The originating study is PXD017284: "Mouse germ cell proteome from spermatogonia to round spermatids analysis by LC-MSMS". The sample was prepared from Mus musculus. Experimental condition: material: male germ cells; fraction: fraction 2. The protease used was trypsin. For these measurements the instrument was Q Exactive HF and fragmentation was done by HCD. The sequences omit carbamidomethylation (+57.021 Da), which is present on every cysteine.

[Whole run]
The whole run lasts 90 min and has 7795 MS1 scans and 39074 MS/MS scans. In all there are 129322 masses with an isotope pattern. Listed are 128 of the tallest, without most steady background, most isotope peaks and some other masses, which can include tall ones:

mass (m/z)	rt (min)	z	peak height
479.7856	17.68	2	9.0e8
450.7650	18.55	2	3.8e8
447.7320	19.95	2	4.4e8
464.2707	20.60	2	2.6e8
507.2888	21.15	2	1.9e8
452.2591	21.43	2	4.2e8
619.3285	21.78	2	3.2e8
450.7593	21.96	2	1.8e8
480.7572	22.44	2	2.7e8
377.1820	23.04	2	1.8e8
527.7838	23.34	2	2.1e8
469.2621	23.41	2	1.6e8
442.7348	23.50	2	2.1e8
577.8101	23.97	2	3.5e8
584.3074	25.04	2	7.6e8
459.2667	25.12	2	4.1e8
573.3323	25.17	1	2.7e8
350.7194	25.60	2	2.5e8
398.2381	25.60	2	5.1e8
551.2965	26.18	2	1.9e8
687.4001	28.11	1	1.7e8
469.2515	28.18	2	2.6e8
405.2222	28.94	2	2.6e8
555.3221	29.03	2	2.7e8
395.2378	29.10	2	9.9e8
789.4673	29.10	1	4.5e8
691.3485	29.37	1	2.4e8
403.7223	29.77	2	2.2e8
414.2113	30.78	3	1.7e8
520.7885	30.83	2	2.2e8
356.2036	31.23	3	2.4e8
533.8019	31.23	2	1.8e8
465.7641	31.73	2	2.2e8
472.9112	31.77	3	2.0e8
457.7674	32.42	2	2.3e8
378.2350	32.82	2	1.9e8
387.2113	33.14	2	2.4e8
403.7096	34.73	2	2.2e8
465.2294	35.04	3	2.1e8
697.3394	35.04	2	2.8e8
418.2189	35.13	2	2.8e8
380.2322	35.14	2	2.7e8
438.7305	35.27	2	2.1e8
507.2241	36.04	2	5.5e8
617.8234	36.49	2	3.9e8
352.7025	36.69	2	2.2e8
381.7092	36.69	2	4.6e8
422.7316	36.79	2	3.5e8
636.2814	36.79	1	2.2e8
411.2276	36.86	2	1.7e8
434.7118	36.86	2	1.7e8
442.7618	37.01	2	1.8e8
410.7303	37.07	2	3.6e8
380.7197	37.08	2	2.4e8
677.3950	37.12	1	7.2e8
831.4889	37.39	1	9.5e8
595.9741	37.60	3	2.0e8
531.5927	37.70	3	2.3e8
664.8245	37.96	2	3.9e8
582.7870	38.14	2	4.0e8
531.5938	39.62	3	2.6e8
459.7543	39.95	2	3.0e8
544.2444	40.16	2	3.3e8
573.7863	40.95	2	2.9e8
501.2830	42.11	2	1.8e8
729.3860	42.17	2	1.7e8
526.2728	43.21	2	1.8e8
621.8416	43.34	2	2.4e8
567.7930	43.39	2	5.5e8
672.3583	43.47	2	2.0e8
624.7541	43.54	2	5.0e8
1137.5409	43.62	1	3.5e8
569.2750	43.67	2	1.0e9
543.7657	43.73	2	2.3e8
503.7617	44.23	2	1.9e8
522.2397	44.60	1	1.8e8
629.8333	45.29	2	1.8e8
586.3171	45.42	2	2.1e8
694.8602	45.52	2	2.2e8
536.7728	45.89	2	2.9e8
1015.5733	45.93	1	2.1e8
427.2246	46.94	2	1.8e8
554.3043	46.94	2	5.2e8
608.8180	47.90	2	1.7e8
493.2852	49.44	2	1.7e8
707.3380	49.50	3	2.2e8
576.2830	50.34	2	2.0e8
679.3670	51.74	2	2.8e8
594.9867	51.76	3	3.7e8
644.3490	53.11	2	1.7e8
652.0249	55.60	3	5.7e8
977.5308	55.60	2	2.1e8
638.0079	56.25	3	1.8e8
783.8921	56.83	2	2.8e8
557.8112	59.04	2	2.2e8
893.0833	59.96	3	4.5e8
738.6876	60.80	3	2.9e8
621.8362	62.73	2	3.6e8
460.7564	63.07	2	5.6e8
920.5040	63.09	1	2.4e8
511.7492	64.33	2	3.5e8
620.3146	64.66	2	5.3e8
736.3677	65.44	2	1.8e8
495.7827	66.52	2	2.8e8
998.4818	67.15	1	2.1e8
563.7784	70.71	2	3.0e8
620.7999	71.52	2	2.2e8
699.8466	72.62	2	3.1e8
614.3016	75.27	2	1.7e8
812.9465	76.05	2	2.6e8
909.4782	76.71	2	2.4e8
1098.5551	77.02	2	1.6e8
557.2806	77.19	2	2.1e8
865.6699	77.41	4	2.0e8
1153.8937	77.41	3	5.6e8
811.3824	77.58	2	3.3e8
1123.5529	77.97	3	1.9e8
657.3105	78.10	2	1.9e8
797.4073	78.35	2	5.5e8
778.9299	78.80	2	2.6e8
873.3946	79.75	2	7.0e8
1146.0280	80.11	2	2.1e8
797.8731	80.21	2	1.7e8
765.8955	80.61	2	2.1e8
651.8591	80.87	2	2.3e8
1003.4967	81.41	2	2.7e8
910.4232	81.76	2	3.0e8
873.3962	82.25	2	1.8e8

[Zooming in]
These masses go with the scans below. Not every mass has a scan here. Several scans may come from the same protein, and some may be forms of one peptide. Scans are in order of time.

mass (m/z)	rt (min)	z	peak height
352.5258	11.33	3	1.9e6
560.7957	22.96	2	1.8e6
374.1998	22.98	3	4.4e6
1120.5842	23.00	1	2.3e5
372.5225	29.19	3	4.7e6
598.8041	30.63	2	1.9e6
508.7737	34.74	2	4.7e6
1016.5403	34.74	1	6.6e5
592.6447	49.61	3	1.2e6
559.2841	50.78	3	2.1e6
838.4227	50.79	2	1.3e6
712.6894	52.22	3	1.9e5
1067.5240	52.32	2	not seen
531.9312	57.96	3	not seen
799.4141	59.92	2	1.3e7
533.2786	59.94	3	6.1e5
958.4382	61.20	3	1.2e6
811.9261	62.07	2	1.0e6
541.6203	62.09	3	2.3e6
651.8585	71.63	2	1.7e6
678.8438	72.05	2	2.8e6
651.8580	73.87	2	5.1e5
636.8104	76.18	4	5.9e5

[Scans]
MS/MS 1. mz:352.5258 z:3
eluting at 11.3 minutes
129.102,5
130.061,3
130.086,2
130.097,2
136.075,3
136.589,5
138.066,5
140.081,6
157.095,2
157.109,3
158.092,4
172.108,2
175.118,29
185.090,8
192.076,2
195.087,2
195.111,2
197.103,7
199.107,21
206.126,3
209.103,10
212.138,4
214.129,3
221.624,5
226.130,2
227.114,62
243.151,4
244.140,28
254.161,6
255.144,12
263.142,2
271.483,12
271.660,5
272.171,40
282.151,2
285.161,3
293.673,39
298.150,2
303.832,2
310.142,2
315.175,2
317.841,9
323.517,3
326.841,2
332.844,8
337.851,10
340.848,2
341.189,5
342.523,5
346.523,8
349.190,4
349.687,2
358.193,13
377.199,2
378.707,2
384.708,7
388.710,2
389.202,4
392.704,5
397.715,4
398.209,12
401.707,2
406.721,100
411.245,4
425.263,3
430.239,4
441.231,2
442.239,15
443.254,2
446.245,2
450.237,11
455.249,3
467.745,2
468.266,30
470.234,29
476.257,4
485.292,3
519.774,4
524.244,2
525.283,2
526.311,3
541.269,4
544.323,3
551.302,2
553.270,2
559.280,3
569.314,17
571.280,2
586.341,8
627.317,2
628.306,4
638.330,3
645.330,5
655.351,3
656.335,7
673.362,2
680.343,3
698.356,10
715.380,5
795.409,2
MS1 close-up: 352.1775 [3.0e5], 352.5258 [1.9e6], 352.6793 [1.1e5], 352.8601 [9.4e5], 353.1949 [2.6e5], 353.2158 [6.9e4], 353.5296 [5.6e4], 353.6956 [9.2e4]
Marked peaks: y2^2 136.59; y1-H2O 157.11; y1-NH3 158.09; y1 175.12; y3-NH3^2 206.13; GR internal 214.13; b2-H2O 226.13; b2-NH3 227.11; y4^2 243.15; b2 244.14; y2-H2O 254.16; y2-NH3 255.14; y7^3 271.48; y2 272.17; y5-NH3^2 285.16; y5^2 293.67; TGR internal 315.18; y8^3 323.52; b3 341.19; parent-H2O^3 346.52; y6-H2O^2 349.19; y6^2 358.19; b7^2 392.70; y7-H2O^2 397.72; y7-NH3^2 398.21; y7^2 406.72; y3-NH3 411.25; b8^2 441.23; a4 442.24; y4-NH3 468.27; b4 470.23; y8-NH3^2 476.26; y4 485.29; PETGR internal 541.27; b5-H2O 553.27; y5-NH3 569.31; b5 571.28; y5 586.34; b6 628.31; y6-NH3 698.36; y6 715.38; y7-NH3 795.41
Peptide candidates: {"SRPETGRPR": "high, 99%"}
Protein: Small ribosomal subunit protein eS10 (Gm49804, A0A3B2W864)

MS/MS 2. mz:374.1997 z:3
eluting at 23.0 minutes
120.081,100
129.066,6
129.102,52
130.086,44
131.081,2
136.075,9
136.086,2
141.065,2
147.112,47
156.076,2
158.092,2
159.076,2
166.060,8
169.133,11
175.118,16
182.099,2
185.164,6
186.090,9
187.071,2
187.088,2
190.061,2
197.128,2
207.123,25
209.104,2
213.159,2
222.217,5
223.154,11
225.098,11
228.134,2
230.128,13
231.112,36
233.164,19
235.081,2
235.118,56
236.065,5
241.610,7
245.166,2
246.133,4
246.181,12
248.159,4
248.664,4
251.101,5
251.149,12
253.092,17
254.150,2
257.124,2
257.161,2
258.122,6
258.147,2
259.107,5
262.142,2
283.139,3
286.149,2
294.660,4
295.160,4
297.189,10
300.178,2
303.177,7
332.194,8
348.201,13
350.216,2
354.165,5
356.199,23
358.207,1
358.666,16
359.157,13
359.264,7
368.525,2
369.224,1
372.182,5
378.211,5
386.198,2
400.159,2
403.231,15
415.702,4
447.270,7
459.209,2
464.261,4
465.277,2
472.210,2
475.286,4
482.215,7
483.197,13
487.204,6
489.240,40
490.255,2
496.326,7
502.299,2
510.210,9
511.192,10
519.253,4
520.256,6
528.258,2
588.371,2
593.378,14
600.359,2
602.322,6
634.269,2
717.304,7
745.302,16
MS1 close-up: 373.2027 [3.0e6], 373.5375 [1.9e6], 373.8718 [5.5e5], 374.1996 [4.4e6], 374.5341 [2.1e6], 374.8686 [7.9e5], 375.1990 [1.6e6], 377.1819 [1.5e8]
Marked peaks: immonium F 120.08; y1-H2O 129.10; y1-NH3 130.09; y1 147.11; y2 246.18; y4^2 248.66; b2-H2O 258.12; b2-NH3 259.11; y5^2 297.19; PHI internal 348.20; HIV internal 350.22; y3 359.26; parent-NH3^3 368.53; FDH internal 400.16; PHIV internal 447.27; DHPH internal 487.20; y4 496.33; b4-H2O 510.21; b4-NH3 511.19; y5 593.38; b6-NH3 745.30
Peptide candidates: {"QFDHPHIVK": "high, 99%"}
Protein: Focal adhesion kinase 1 (Ptk2, P34152)
Further peaks fit a co-eluting peptide: GKDAFPVAGQK/3 at m/z 373.20, with y3 332.19; y4 403.23; y5 502.30; b5 519.25

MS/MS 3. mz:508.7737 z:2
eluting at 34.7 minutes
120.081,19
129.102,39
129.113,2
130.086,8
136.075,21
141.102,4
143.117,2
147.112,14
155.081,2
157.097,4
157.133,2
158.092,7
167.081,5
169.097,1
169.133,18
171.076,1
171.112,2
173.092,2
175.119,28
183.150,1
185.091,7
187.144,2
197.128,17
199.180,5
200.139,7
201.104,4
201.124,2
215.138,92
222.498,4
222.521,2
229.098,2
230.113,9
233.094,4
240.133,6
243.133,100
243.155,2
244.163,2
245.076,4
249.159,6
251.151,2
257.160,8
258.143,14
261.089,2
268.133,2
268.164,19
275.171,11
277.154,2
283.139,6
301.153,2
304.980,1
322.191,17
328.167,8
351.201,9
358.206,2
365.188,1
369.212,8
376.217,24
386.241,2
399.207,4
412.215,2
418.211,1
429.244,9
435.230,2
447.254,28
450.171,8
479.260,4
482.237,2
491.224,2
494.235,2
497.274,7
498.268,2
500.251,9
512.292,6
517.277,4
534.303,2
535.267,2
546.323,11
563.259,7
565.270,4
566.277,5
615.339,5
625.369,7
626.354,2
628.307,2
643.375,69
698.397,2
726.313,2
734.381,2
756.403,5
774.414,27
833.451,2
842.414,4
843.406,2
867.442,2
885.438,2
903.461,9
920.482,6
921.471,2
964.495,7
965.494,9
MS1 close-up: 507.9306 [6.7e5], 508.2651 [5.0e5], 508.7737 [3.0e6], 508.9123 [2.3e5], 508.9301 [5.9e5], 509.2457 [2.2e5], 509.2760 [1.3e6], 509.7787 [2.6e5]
Marked peaks: y1-H2O 129.10; y1-NH3 130.09; VA-CO internal 143.12; y1 147.11; AT-H2O internal 155.08; PV-CO internal 169.13; VA internal 171.11; AT internal 173.09; PV internal 197.13; MP-CO internal 201.10; a2 215.14; MP internal 229.10; TQ internal 230.11; EM-CO internal 233.09; b2 243.13; y2-H2O 257.16; y2-NH3 258.14; EM internal 261.09; PVA internal 268.16; y2 275.17; y6^2 322.19; MPV internal 328.17; y3-H2O 358.21; PVAT internal 369.21; y3 376.22; MPVA internal 399.21; y4-H2O 429.24; y4 447.25; PVATQ internal 497.27; y5 546.32; y6-H2O 625.37; y6-NH3 626.35; y6 643.38; y7-H2O 756.40; y7 774.41; y8-H2O 885.44; y8 903.46
Peptide candidates: {"IEMPVATQK": "high, 99%"}
Protein: Ropporin-1-like protein (Ropn1l, Q9EQ00)

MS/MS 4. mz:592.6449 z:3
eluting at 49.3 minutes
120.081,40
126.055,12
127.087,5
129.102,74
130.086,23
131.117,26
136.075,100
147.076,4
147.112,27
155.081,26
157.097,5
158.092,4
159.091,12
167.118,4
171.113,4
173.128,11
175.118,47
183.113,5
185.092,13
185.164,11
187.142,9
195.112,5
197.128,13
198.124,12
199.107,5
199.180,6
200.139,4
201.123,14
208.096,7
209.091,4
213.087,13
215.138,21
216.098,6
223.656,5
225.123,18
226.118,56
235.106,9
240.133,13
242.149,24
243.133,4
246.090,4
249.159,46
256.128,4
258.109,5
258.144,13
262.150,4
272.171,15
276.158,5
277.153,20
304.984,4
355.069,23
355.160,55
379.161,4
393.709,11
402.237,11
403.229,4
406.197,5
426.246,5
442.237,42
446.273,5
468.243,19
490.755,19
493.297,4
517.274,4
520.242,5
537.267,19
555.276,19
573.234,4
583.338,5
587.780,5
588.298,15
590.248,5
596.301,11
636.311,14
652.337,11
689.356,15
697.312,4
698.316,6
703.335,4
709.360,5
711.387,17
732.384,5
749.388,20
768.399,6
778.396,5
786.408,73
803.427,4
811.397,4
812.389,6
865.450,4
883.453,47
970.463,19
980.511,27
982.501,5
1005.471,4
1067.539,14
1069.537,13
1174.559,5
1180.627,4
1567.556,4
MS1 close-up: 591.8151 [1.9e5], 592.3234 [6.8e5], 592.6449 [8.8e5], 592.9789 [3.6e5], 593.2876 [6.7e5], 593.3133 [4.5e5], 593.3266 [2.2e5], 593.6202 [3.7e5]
Marked peaks: y1-NH3 158.09; y1 175.12; b2-NH3 225.12; b2 242.15; PQE internal 355.16; y7^2 393.71; y3 403.23; y8^2 442.24; PQEI internal 468.24; y9^2 490.76; y4 517.27; PQEIS internal 555.28; b5 596.30; y6 689.36; y7-H2O 768.40; y7 786.41; y8-H2O 865.45; y8 883.45; y9 980.51; y10 1067.54; y11 1180.63
Peptide candidates: {"LQPQEISPPPTANLDR": "high, 99%"}
Protein: Focal adhesion kinase 1 (Ptk2, P34152)
Further peaks fit a co-eluting peptide: YLETPGFSGDGAHALSR/3 at m/z 593.29, with y2 262.15; b2 277.15; b3 406.20; y4 446.27; y7 711.39; y10 970.46; y12 1174.56

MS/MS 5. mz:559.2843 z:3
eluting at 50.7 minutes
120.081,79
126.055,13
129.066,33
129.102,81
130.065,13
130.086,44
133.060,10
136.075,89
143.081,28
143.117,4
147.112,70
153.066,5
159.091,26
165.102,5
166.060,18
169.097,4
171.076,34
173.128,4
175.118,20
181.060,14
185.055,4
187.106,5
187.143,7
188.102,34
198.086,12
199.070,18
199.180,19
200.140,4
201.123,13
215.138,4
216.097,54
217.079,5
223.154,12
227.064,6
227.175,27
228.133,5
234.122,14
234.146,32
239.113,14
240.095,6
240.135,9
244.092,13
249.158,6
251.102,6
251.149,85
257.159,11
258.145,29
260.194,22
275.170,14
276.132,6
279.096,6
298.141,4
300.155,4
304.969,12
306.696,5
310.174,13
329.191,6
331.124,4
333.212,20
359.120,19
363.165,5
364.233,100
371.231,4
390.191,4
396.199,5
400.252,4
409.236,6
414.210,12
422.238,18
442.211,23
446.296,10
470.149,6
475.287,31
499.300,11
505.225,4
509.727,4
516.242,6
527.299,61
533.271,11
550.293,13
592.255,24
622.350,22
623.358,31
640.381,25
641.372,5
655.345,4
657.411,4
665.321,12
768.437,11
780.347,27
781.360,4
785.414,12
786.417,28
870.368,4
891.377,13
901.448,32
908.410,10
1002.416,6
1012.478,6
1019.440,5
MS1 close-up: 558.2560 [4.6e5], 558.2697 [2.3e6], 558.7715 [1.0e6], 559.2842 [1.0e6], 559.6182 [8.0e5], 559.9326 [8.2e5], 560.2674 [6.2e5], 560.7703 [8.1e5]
Marked peaks: immonium F 120.08; y1-H2O 129.10; y1-NH3 130.09; immonium Y 136.08; y1 147.11; a2 223.15; QD internal 244.09; b2 251.15; y2-H2O 257.16; y2-NH3 258.15; y2 275.17; QF internal 276.13; QDD internal 359.12; b3 364.23; HLY internal 414.21; y3 422.24; a4 499.30; y8-H2O^2 509.73; b4 527.30; y4-NH3 533.27; y4 550.29; b5 640.38; y5 665.32; b6 768.44; y6 780.35; y7-NH3 891.38; y7 908.41; y8-NH3 1019.44
Peptide candidates: {"IHLYIQQDDQFQK": "high, 99%"}
Protein: Elongator complex protein 2 (Elp2, Q91WG4)
Further peaks fit a co-eluting peptide: NTDYFSQLK/2 at m/z 558.27, with b2 216.10; y2 260.19; b3 331.12; y4 475.29; y5 622.35; y6 785.41

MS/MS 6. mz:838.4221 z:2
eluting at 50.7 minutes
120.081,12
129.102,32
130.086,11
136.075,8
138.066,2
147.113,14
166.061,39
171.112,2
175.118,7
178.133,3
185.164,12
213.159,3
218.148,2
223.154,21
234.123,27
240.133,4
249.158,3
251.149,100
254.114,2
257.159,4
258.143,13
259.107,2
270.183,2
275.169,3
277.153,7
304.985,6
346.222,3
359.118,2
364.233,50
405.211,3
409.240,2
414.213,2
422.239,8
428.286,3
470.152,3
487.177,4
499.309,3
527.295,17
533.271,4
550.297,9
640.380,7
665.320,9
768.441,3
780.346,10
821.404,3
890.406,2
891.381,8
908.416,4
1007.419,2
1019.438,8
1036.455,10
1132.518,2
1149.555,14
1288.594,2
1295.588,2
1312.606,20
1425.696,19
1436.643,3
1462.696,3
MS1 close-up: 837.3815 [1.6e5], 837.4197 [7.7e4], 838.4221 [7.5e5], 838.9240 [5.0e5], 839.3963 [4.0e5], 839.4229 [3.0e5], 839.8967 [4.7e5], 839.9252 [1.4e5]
Same neutral mass as scan 5, at another charge and at about the same time. The peaks in common include that scan's b6, y1, y2, y3, y4, y5, y6 and y7.
Marked peaks: immonium F 120.08; y1-H2O 129.10; y1-NH3 130.09; immonium Y 136.08; y1 147.11; a2 223.15; LY-CO internal 249.16; b2 251.15; y2-H2O 257.16; y2-NH3 258.14; y2 275.17; LY internal 277.15; b3-H2O 346.22; QDD internal 359.12; b3 364.23; y3-NH3 405.21; HLY internal 414.21; y3 422.24; QQDD internal 487.18; b4 527.30; y4-NH3 533.27; y4 550.30; b5 640.38; y5 665.32; b6 768.44; y6 780.35; y7-H2O 890.41; y7-NH3 891.38; y7 908.42; y8-NH3 1019.44; y8 1036.46; y9-NH3 1132.52; y9 1149.56; y10-NH3 1295.59; y10 1312.61; y11 1425.70
Peptide candidates: {"IHLYIQQDDQFQK": "high, 99%"}
Protein: Elongator complex protein 2 (Elp2, Q91WG4)

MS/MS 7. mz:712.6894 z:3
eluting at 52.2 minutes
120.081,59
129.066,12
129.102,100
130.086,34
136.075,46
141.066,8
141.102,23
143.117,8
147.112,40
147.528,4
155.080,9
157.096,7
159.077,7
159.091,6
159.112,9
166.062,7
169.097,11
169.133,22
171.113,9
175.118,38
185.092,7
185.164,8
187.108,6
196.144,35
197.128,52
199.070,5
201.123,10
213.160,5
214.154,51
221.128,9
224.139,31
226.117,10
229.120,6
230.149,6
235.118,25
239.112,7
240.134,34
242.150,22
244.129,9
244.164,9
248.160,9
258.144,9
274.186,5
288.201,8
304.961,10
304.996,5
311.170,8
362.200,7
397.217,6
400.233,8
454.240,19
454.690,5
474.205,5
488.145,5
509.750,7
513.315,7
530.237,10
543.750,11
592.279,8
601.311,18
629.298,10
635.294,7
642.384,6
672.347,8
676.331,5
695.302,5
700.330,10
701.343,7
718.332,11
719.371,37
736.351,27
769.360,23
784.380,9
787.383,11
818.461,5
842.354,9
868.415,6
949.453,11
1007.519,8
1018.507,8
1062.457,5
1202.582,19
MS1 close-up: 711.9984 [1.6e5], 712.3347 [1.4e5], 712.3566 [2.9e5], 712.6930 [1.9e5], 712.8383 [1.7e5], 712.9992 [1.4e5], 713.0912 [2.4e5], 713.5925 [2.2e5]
Marked peaks: immonium F 120.08; y1-H2O 129.10; y1-NH3 130.09; immonium Y 136.08; y1 147.11; b3-H2O^2 185.09; a2 230.15; b2-H2O 240.13; y2 248.16; b2 258.14; y5^2 311.17; y8^2 509.75; b5 635.29; b6-H2O 718.33; b6 736.35; y6 784.38; y8 1018.51; y10 1202.58
Peptide candidates: {"KEETFTPVPSPHYMEITK isolated at M+2": "high, 99%"}
Protein: DNA replication complex GINS protein PSF2 (Gins2, Q9D600)

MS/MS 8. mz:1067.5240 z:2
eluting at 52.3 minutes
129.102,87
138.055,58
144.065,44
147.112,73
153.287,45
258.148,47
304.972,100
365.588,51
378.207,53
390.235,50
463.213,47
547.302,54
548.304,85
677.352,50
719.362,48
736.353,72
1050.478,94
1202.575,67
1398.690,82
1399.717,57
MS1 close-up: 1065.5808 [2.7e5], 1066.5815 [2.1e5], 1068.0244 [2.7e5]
Marked peaks: y1-H2O 129.10; y1 147.11; b2 258.15; b6 736.35; y10 1202.58; y12 1398.69
Peptide candidates: {"KEETFTPVPSPHYMEITK": "low, 60%", "something else": "low, 40%"}
Protein: DNA replication complex GINS protein PSF2 (Gins2, Q9D600), if the peptide is right

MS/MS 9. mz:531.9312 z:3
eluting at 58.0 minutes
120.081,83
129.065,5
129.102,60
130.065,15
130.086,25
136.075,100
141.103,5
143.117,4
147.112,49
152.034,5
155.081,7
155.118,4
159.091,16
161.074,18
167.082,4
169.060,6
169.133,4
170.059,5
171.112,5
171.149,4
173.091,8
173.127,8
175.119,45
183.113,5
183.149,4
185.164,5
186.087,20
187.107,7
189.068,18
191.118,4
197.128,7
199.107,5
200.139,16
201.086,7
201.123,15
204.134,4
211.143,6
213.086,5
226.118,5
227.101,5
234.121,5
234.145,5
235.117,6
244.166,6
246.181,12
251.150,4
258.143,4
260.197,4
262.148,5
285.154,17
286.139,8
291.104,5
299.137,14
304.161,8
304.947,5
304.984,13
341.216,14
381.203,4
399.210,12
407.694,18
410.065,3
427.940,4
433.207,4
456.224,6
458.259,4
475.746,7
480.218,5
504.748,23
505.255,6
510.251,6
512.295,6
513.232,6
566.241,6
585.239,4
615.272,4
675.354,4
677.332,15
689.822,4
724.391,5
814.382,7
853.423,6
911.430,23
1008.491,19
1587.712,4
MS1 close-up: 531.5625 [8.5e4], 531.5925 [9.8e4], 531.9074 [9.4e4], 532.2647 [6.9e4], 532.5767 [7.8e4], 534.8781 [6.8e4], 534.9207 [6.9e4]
Marked peaks: a2 161.07; y1 175.12; b2 189.07; GQV internal 285.15; y2 304.16; QVL internal 341.22; y6^2 407.69; y3 433.21; y7^2 456.22; y8^2 504.75; y5 677.33; y6 814.38; y7 911.43; y8 1008.49
Peptide candidates: {"GMGQVLPPHLMEER": "high, 99%"}
Protein: Focal adhesion kinase 1 (Ptk2, P34152)

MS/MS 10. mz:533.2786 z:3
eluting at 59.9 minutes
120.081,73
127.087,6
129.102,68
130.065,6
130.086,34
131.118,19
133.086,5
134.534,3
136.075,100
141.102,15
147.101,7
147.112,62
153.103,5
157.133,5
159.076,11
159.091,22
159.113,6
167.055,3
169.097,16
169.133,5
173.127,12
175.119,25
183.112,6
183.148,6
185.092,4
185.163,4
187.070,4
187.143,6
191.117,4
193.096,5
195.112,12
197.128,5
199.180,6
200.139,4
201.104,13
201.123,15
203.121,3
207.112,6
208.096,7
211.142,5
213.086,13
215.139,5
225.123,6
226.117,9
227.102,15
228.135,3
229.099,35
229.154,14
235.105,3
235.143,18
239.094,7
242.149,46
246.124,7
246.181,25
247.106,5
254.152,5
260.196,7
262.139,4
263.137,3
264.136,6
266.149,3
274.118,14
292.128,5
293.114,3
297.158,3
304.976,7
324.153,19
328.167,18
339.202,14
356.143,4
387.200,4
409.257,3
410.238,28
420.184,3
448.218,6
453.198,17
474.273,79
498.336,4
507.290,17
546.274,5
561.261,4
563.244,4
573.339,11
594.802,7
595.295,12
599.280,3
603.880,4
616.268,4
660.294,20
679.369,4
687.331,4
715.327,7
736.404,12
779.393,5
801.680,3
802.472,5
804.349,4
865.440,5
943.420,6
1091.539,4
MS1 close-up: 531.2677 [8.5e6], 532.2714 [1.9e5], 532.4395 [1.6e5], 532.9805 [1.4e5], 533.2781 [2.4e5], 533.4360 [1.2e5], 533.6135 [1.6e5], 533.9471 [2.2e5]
Marked peaks: y1-H2O 129.10; y1-NH3 130.09; immonium Y 136.08; y1 147.11; b2-NH3 225.12; y2-NH3 229.15; b2 242.15; y2 246.18; PAP internal 266.15; PPE internal 324.15; VPM internal 328.17; b3 339.20; PEE internal 356.14; b4 410.24; PPEE internal 453.20; y4 474.27; b5 507.29; y9^2 546.27; y5 573.34; y10^2 594.80; PPEEYV internal 715.33; y6 736.40; y7 865.44; y9 1091.54
Peptide candidates: {"IQPAPPEEYVPMVK": "high, 99%"}
Protein: Focal adhesion kinase 1 (Ptk2, P34152)

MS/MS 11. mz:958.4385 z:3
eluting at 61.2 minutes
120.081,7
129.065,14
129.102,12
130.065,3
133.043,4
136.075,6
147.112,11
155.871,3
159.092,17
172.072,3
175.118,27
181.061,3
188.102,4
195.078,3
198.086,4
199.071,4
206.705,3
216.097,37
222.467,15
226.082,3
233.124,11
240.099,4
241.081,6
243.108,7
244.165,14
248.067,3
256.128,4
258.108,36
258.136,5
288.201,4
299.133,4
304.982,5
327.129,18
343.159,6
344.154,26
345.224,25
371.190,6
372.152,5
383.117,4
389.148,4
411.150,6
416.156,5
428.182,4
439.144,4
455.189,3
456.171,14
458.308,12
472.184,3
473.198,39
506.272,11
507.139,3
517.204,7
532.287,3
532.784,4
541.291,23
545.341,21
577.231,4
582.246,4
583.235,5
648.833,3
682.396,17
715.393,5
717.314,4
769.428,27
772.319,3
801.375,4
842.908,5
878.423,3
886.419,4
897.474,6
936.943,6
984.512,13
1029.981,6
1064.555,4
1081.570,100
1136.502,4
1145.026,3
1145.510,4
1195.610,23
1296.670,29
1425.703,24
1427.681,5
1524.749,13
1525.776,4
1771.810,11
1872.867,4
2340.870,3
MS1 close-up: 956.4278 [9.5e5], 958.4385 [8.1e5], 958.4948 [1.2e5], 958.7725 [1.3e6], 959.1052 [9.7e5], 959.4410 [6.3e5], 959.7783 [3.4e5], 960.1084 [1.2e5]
Marked peaks: immonium C(cam) 133.04; immonium W 159.09; y1 175.12; a2 188.10; b2-H2O 198.09; b2-NH3 199.07; b2 216.10; QE-H2O internal 240.10; NQ internal 243.11; SC internal 248.07; QE internal 258.11; y2 288.20; NPS internal 299.13; b3-NH3 327.13; IND internal 343.16; b3 344.15; y3 345.22; QEI internal 371.19; NQE internal 372.15; CVE internal 389.15; NDW internal 416.16; b4-H2O 455.19; b4-NH3 456.17; y4 458.31; b4 473.20; NDWT internal 517.20; y10-H2O^2 532.29; y10-H2O^2 iso1 532.78; y10^2 541.29; y5 545.34; y12^2 648.83; y6 682.40; y7 769.43; y15^2 842.91; y16^2 886.42; y8 897.47; y17^2 936.94; y9 984.51; y18^2 1029.98; y10-NH3 1064.56; y10 1081.57; y11 1195.61; y12 1296.67; y13 1425.70; y16 1771.81; y17 1872.87
Peptide candidates: {"TNQEINDWTSCVETNPSQSHSLGIR": "high, 99%"}
Protein: Elongator complex protein 2 (Elp2, Q91WG4)

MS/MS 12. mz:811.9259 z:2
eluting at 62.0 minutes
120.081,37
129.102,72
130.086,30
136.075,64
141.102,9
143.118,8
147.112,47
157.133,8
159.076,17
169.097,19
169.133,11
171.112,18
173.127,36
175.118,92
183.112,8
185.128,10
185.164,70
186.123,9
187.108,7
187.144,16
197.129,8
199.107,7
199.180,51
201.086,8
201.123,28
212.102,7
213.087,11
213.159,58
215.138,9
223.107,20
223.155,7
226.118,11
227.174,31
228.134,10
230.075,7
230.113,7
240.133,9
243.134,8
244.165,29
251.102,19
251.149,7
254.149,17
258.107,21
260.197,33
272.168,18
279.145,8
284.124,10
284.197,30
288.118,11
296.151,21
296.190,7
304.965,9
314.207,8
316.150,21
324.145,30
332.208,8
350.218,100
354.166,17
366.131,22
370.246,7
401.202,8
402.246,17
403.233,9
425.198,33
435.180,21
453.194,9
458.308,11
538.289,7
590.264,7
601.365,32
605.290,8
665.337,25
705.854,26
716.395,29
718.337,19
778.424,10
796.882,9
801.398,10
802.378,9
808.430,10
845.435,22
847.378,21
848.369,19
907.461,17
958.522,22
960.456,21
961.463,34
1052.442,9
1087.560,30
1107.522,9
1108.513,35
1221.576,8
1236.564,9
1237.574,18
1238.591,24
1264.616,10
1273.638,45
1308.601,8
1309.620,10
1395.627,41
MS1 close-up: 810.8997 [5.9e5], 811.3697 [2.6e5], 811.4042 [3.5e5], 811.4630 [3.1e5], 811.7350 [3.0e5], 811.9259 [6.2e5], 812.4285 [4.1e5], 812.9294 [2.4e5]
Marked peaks: y1-H2O 129.10; y1-NH3 130.09; y1 147.11; a2 185.16; b2 213.16; y2 260.20; b3-H2O 332.21; b3 350.22; y5 601.37; b5 665.34; y11^2 705.85; y6 716.40; b6 778.42; y7 845.44; b7 907.46; y8 958.52; y9 1087.56; y10 1273.64
Peptide candidates: {"VIHWELEN[+0.9840]NQVLK": "fairly high, 95%"}
Protein: Elongator complex protein 2 (Elp2, Q91WG4)

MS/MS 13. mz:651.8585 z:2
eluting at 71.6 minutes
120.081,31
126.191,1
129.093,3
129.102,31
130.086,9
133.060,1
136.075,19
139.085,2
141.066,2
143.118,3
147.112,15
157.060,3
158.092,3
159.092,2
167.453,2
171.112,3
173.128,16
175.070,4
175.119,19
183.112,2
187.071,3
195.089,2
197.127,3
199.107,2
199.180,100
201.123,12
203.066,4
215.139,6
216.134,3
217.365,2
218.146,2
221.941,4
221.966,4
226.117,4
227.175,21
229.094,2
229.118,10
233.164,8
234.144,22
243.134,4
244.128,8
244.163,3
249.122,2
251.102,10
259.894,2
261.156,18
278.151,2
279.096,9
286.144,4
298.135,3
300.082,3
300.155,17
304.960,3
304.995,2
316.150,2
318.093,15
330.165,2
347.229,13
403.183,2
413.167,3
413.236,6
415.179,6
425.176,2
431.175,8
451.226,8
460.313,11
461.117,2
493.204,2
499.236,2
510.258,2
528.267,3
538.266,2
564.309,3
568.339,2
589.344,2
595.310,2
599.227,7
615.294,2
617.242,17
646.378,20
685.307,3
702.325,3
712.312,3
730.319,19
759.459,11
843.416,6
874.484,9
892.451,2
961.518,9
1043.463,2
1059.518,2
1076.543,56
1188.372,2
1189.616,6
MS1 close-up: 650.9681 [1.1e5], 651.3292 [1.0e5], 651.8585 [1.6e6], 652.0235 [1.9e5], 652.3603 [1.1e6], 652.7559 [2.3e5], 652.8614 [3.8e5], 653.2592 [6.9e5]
Marked peaks: y1-H2O 129.10; y1-NH3 130.09; LG-CO internal 143.12; y1 147.11; LG internal 171.11; IS-CO internal 173.13; N[+0.9840]S-CO internal 175.07; IS-H2O internal 183.11; GE internal 187.07; a2 199.18; IS internal 201.12; N[+0.9840]S internal 203.07; EL-CO internal 215.14; y2-H2O 216.13; b2 227.18; LN[+0.9840] internal 229.12; y2 234.14; EL internal 243.13; N[+0.9840]SD-H2O internal 300.08; LGE internal 300.16; LN[+0.9840]S internal 316.15; N[+0.9840]SD internal 318.09; y3 347.23; LGEL internal 413.24; DLGE internal 415.18; LN[+0.9840]SD internal 431.18; y4 460.31; y5 589.34; y11^2 595.31; y6 646.38; y7 759.46; b8 843.42; y8 874.48; y9 961.52; y10-NH3 1059.52; y10 1076.54; y11 1189.62
Peptide candidates: {"LLN[+0.9840]SDLGELISK": "high, 99%"}
Protein: Focal adhesion kinase 1 (Ptk2, P34152)

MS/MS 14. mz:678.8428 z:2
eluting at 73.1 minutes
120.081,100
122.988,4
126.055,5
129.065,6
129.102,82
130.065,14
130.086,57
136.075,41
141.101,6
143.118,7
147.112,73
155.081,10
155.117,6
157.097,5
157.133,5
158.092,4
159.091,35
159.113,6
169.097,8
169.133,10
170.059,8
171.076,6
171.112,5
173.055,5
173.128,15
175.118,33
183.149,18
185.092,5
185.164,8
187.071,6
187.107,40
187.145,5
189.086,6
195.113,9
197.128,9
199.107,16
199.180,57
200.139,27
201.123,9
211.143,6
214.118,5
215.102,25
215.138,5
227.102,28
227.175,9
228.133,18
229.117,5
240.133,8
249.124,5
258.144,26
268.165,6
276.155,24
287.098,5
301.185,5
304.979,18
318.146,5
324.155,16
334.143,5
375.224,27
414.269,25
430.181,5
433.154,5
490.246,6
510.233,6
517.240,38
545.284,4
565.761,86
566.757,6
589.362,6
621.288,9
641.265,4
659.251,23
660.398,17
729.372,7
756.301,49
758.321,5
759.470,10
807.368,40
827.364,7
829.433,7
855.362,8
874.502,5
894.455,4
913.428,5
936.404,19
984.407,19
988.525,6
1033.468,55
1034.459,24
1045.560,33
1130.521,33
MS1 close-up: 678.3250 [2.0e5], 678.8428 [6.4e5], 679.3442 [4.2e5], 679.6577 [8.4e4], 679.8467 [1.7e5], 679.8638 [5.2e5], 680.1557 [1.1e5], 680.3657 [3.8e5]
Marked peaks: y1-H2O 129.10; y1-NH3 130.09; y1 147.11; immonium W 159.09; a2 199.18; b2 227.18; y2-H2O 258.14; y2 276.16; PPE internal 324.16; y3 375.22; WMD internal 433.15; y4 490.25; PPEW internal 510.23; y8^2 517.24; y9^2 565.76; y5 621.29; PEWMD internal 659.25; PPEWMD internal 756.30; y6 807.37; y7 936.40; y8 1033.47; y9 1130.52
Peptide candidates: {"LLPPEWMDVEK": "high, 99%"}
Protein: DNA replication complex GINS protein PSF2 (Gins2, Q9D600)

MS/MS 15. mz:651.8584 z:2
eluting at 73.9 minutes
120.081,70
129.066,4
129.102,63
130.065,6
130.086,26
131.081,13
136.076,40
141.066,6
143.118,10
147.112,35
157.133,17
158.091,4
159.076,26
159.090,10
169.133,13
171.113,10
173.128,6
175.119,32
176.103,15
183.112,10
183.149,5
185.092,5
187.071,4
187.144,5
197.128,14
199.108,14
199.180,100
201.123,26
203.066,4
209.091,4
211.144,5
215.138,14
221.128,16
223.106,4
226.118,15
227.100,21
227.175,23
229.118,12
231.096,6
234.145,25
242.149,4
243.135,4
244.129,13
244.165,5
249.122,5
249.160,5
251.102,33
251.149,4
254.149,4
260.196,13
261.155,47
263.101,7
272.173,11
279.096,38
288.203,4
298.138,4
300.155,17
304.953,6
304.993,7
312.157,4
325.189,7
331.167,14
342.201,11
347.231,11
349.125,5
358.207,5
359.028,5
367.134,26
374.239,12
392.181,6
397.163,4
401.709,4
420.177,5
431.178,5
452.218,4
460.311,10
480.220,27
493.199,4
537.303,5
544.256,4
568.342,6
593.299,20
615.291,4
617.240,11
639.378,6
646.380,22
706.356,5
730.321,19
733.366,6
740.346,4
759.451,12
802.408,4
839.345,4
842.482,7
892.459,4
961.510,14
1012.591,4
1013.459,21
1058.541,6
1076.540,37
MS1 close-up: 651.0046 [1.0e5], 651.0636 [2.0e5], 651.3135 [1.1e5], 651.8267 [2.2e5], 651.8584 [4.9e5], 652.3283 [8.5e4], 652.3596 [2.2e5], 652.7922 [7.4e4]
Same precursor as scan 13, but 2 min later. Recurring here: that scan's y1, y2, y3, y4, y6, y7, y9 and y10.
Marked peaks: y1-H2O 129.10; y1-NH3 130.09; y1 147.11; a2 199.18; b2 227.18; y2 234.15; LGE internal 300.16; b3 342.20; y3 347.23; LN[+0.9840]SD internal 431.18; y4 460.31; b5 544.26; y6 646.38; y7 759.45; y9 961.51; y10-H2O 1058.54; y10 1076.54
Peptide candidates: {"LLN[+0.9840]SDLGELISK": "high, 99%"}
Protein: Focal adhesion kinase 1 (Ptk2, P34152)

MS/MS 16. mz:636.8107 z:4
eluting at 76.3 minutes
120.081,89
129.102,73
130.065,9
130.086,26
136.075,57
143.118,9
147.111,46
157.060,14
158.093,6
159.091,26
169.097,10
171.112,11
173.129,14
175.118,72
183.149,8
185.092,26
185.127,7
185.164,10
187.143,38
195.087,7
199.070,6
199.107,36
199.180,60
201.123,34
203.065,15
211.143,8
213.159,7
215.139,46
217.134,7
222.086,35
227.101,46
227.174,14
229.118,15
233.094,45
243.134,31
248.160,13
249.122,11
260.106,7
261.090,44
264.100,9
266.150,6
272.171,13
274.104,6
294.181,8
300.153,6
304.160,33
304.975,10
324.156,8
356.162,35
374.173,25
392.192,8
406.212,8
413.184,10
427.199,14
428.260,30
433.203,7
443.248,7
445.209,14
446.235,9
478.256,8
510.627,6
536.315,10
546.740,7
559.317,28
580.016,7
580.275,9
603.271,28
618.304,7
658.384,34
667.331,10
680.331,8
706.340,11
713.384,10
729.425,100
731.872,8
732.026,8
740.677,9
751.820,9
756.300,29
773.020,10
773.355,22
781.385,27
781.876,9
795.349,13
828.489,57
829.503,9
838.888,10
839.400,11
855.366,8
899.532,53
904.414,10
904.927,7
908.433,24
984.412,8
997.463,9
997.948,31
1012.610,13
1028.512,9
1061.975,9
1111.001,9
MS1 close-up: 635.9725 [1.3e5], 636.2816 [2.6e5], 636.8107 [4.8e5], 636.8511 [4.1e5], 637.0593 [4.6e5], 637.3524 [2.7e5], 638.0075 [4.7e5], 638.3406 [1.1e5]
Marked peaks: y1-NH3 158.09; immonium W 159.09; y1 175.12; a2 199.18; b2 227.17; y2 304.16; y3 433.20; y8^2 546.74; y18^4 580.02; y14^3 603.27; y10^2 667.33; y17^3 740.68; y18^3 773.02; y18^3 iso1 773.36; y12^2 781.39; y13^2 838.89; y14^2 904.41; y15^2 997.46; y16^2 1061.98
Peptide candidates: {"LLPPEWMDVEKLEQMRDEER isolated at M+1": "high, 99%"}
Protein: DNA replication complex GINS protein PSF2 (Gins2, Q9D600)

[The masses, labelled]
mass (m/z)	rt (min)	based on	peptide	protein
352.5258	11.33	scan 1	SRPETGRPR	Small ribosomal subunit protein eS10 (A0A3B2W864)
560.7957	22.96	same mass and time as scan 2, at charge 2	QFDHPHIVK	Ptk2
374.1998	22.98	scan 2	QFDHPHIVK	Ptk2
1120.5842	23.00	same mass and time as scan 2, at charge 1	QFDHPHIVK	Ptk2
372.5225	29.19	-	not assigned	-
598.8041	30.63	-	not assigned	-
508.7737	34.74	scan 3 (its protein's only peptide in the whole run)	IEMPVATQK	Ropn1l (rests on one peptide)
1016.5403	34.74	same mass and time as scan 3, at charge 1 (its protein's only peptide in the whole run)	IEMPVATQK	Ropn1l (rests on one peptide)
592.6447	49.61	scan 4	LQPQEISPPPTANLDR	Ptk2
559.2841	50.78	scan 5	IHLYIQQDDQFQK	Elp2
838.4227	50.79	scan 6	IHLYIQQDDQFQK	Elp2
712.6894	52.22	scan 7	KEETFTPVPSPHYMEITK isolated at M+2	Gins2
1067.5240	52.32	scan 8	KEETFTPVPSPHYMEITK (uncertain)	Gins2, if the peptide is right
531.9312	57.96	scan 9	GMGQVLPPHLMEER	Ptk2
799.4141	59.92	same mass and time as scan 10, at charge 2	IQPAPPEEYVPMVK	Ptk2
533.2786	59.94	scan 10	IQPAPPEEYVPMVK	Ptk2
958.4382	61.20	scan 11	TNQEINDWTSCVETNPSQSHSLGIR	Elp2
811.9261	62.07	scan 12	VIHWELEN[+0.9840]NQVLK	Elp2
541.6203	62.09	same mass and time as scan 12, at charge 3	VIHWELEN[+0.9840]NQVLK	Elp2
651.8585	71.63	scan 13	LLN[+0.9840]SDLGELISK	Ptk2
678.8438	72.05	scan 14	LLPPEWMDVEK	Gins2
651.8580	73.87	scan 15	LLN[+0.9840]SDLGELISK	Ptk2
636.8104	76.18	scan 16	LLPPEWMDVEKLEQMRDEER isolated at M+1	Gins2

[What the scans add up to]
- Scans 2, 4, 9, 10, 13 and 15: 5 peptides of Focal adhesion kinase 1 (Ptk2, P34152). These scans cover residues 477-485, 798-811, 904-919, 942-955 and 989-1000 of its 1052 residues.
- Scans 5, 6, 11 and 12: 3 peptides of Elongator complex protein 2 (Elp2, Q91WG4). These scans cover residues 87-99, 187-199 and 757-781 of its 831 residues.
- Scans 7, 14 and 16: 3 peptides of DNA replication complex GINS protein PSF2 (Gins2, Q9D600). These scans cover residues 60-97 of its 185 residues. Scan 8 may belong here too.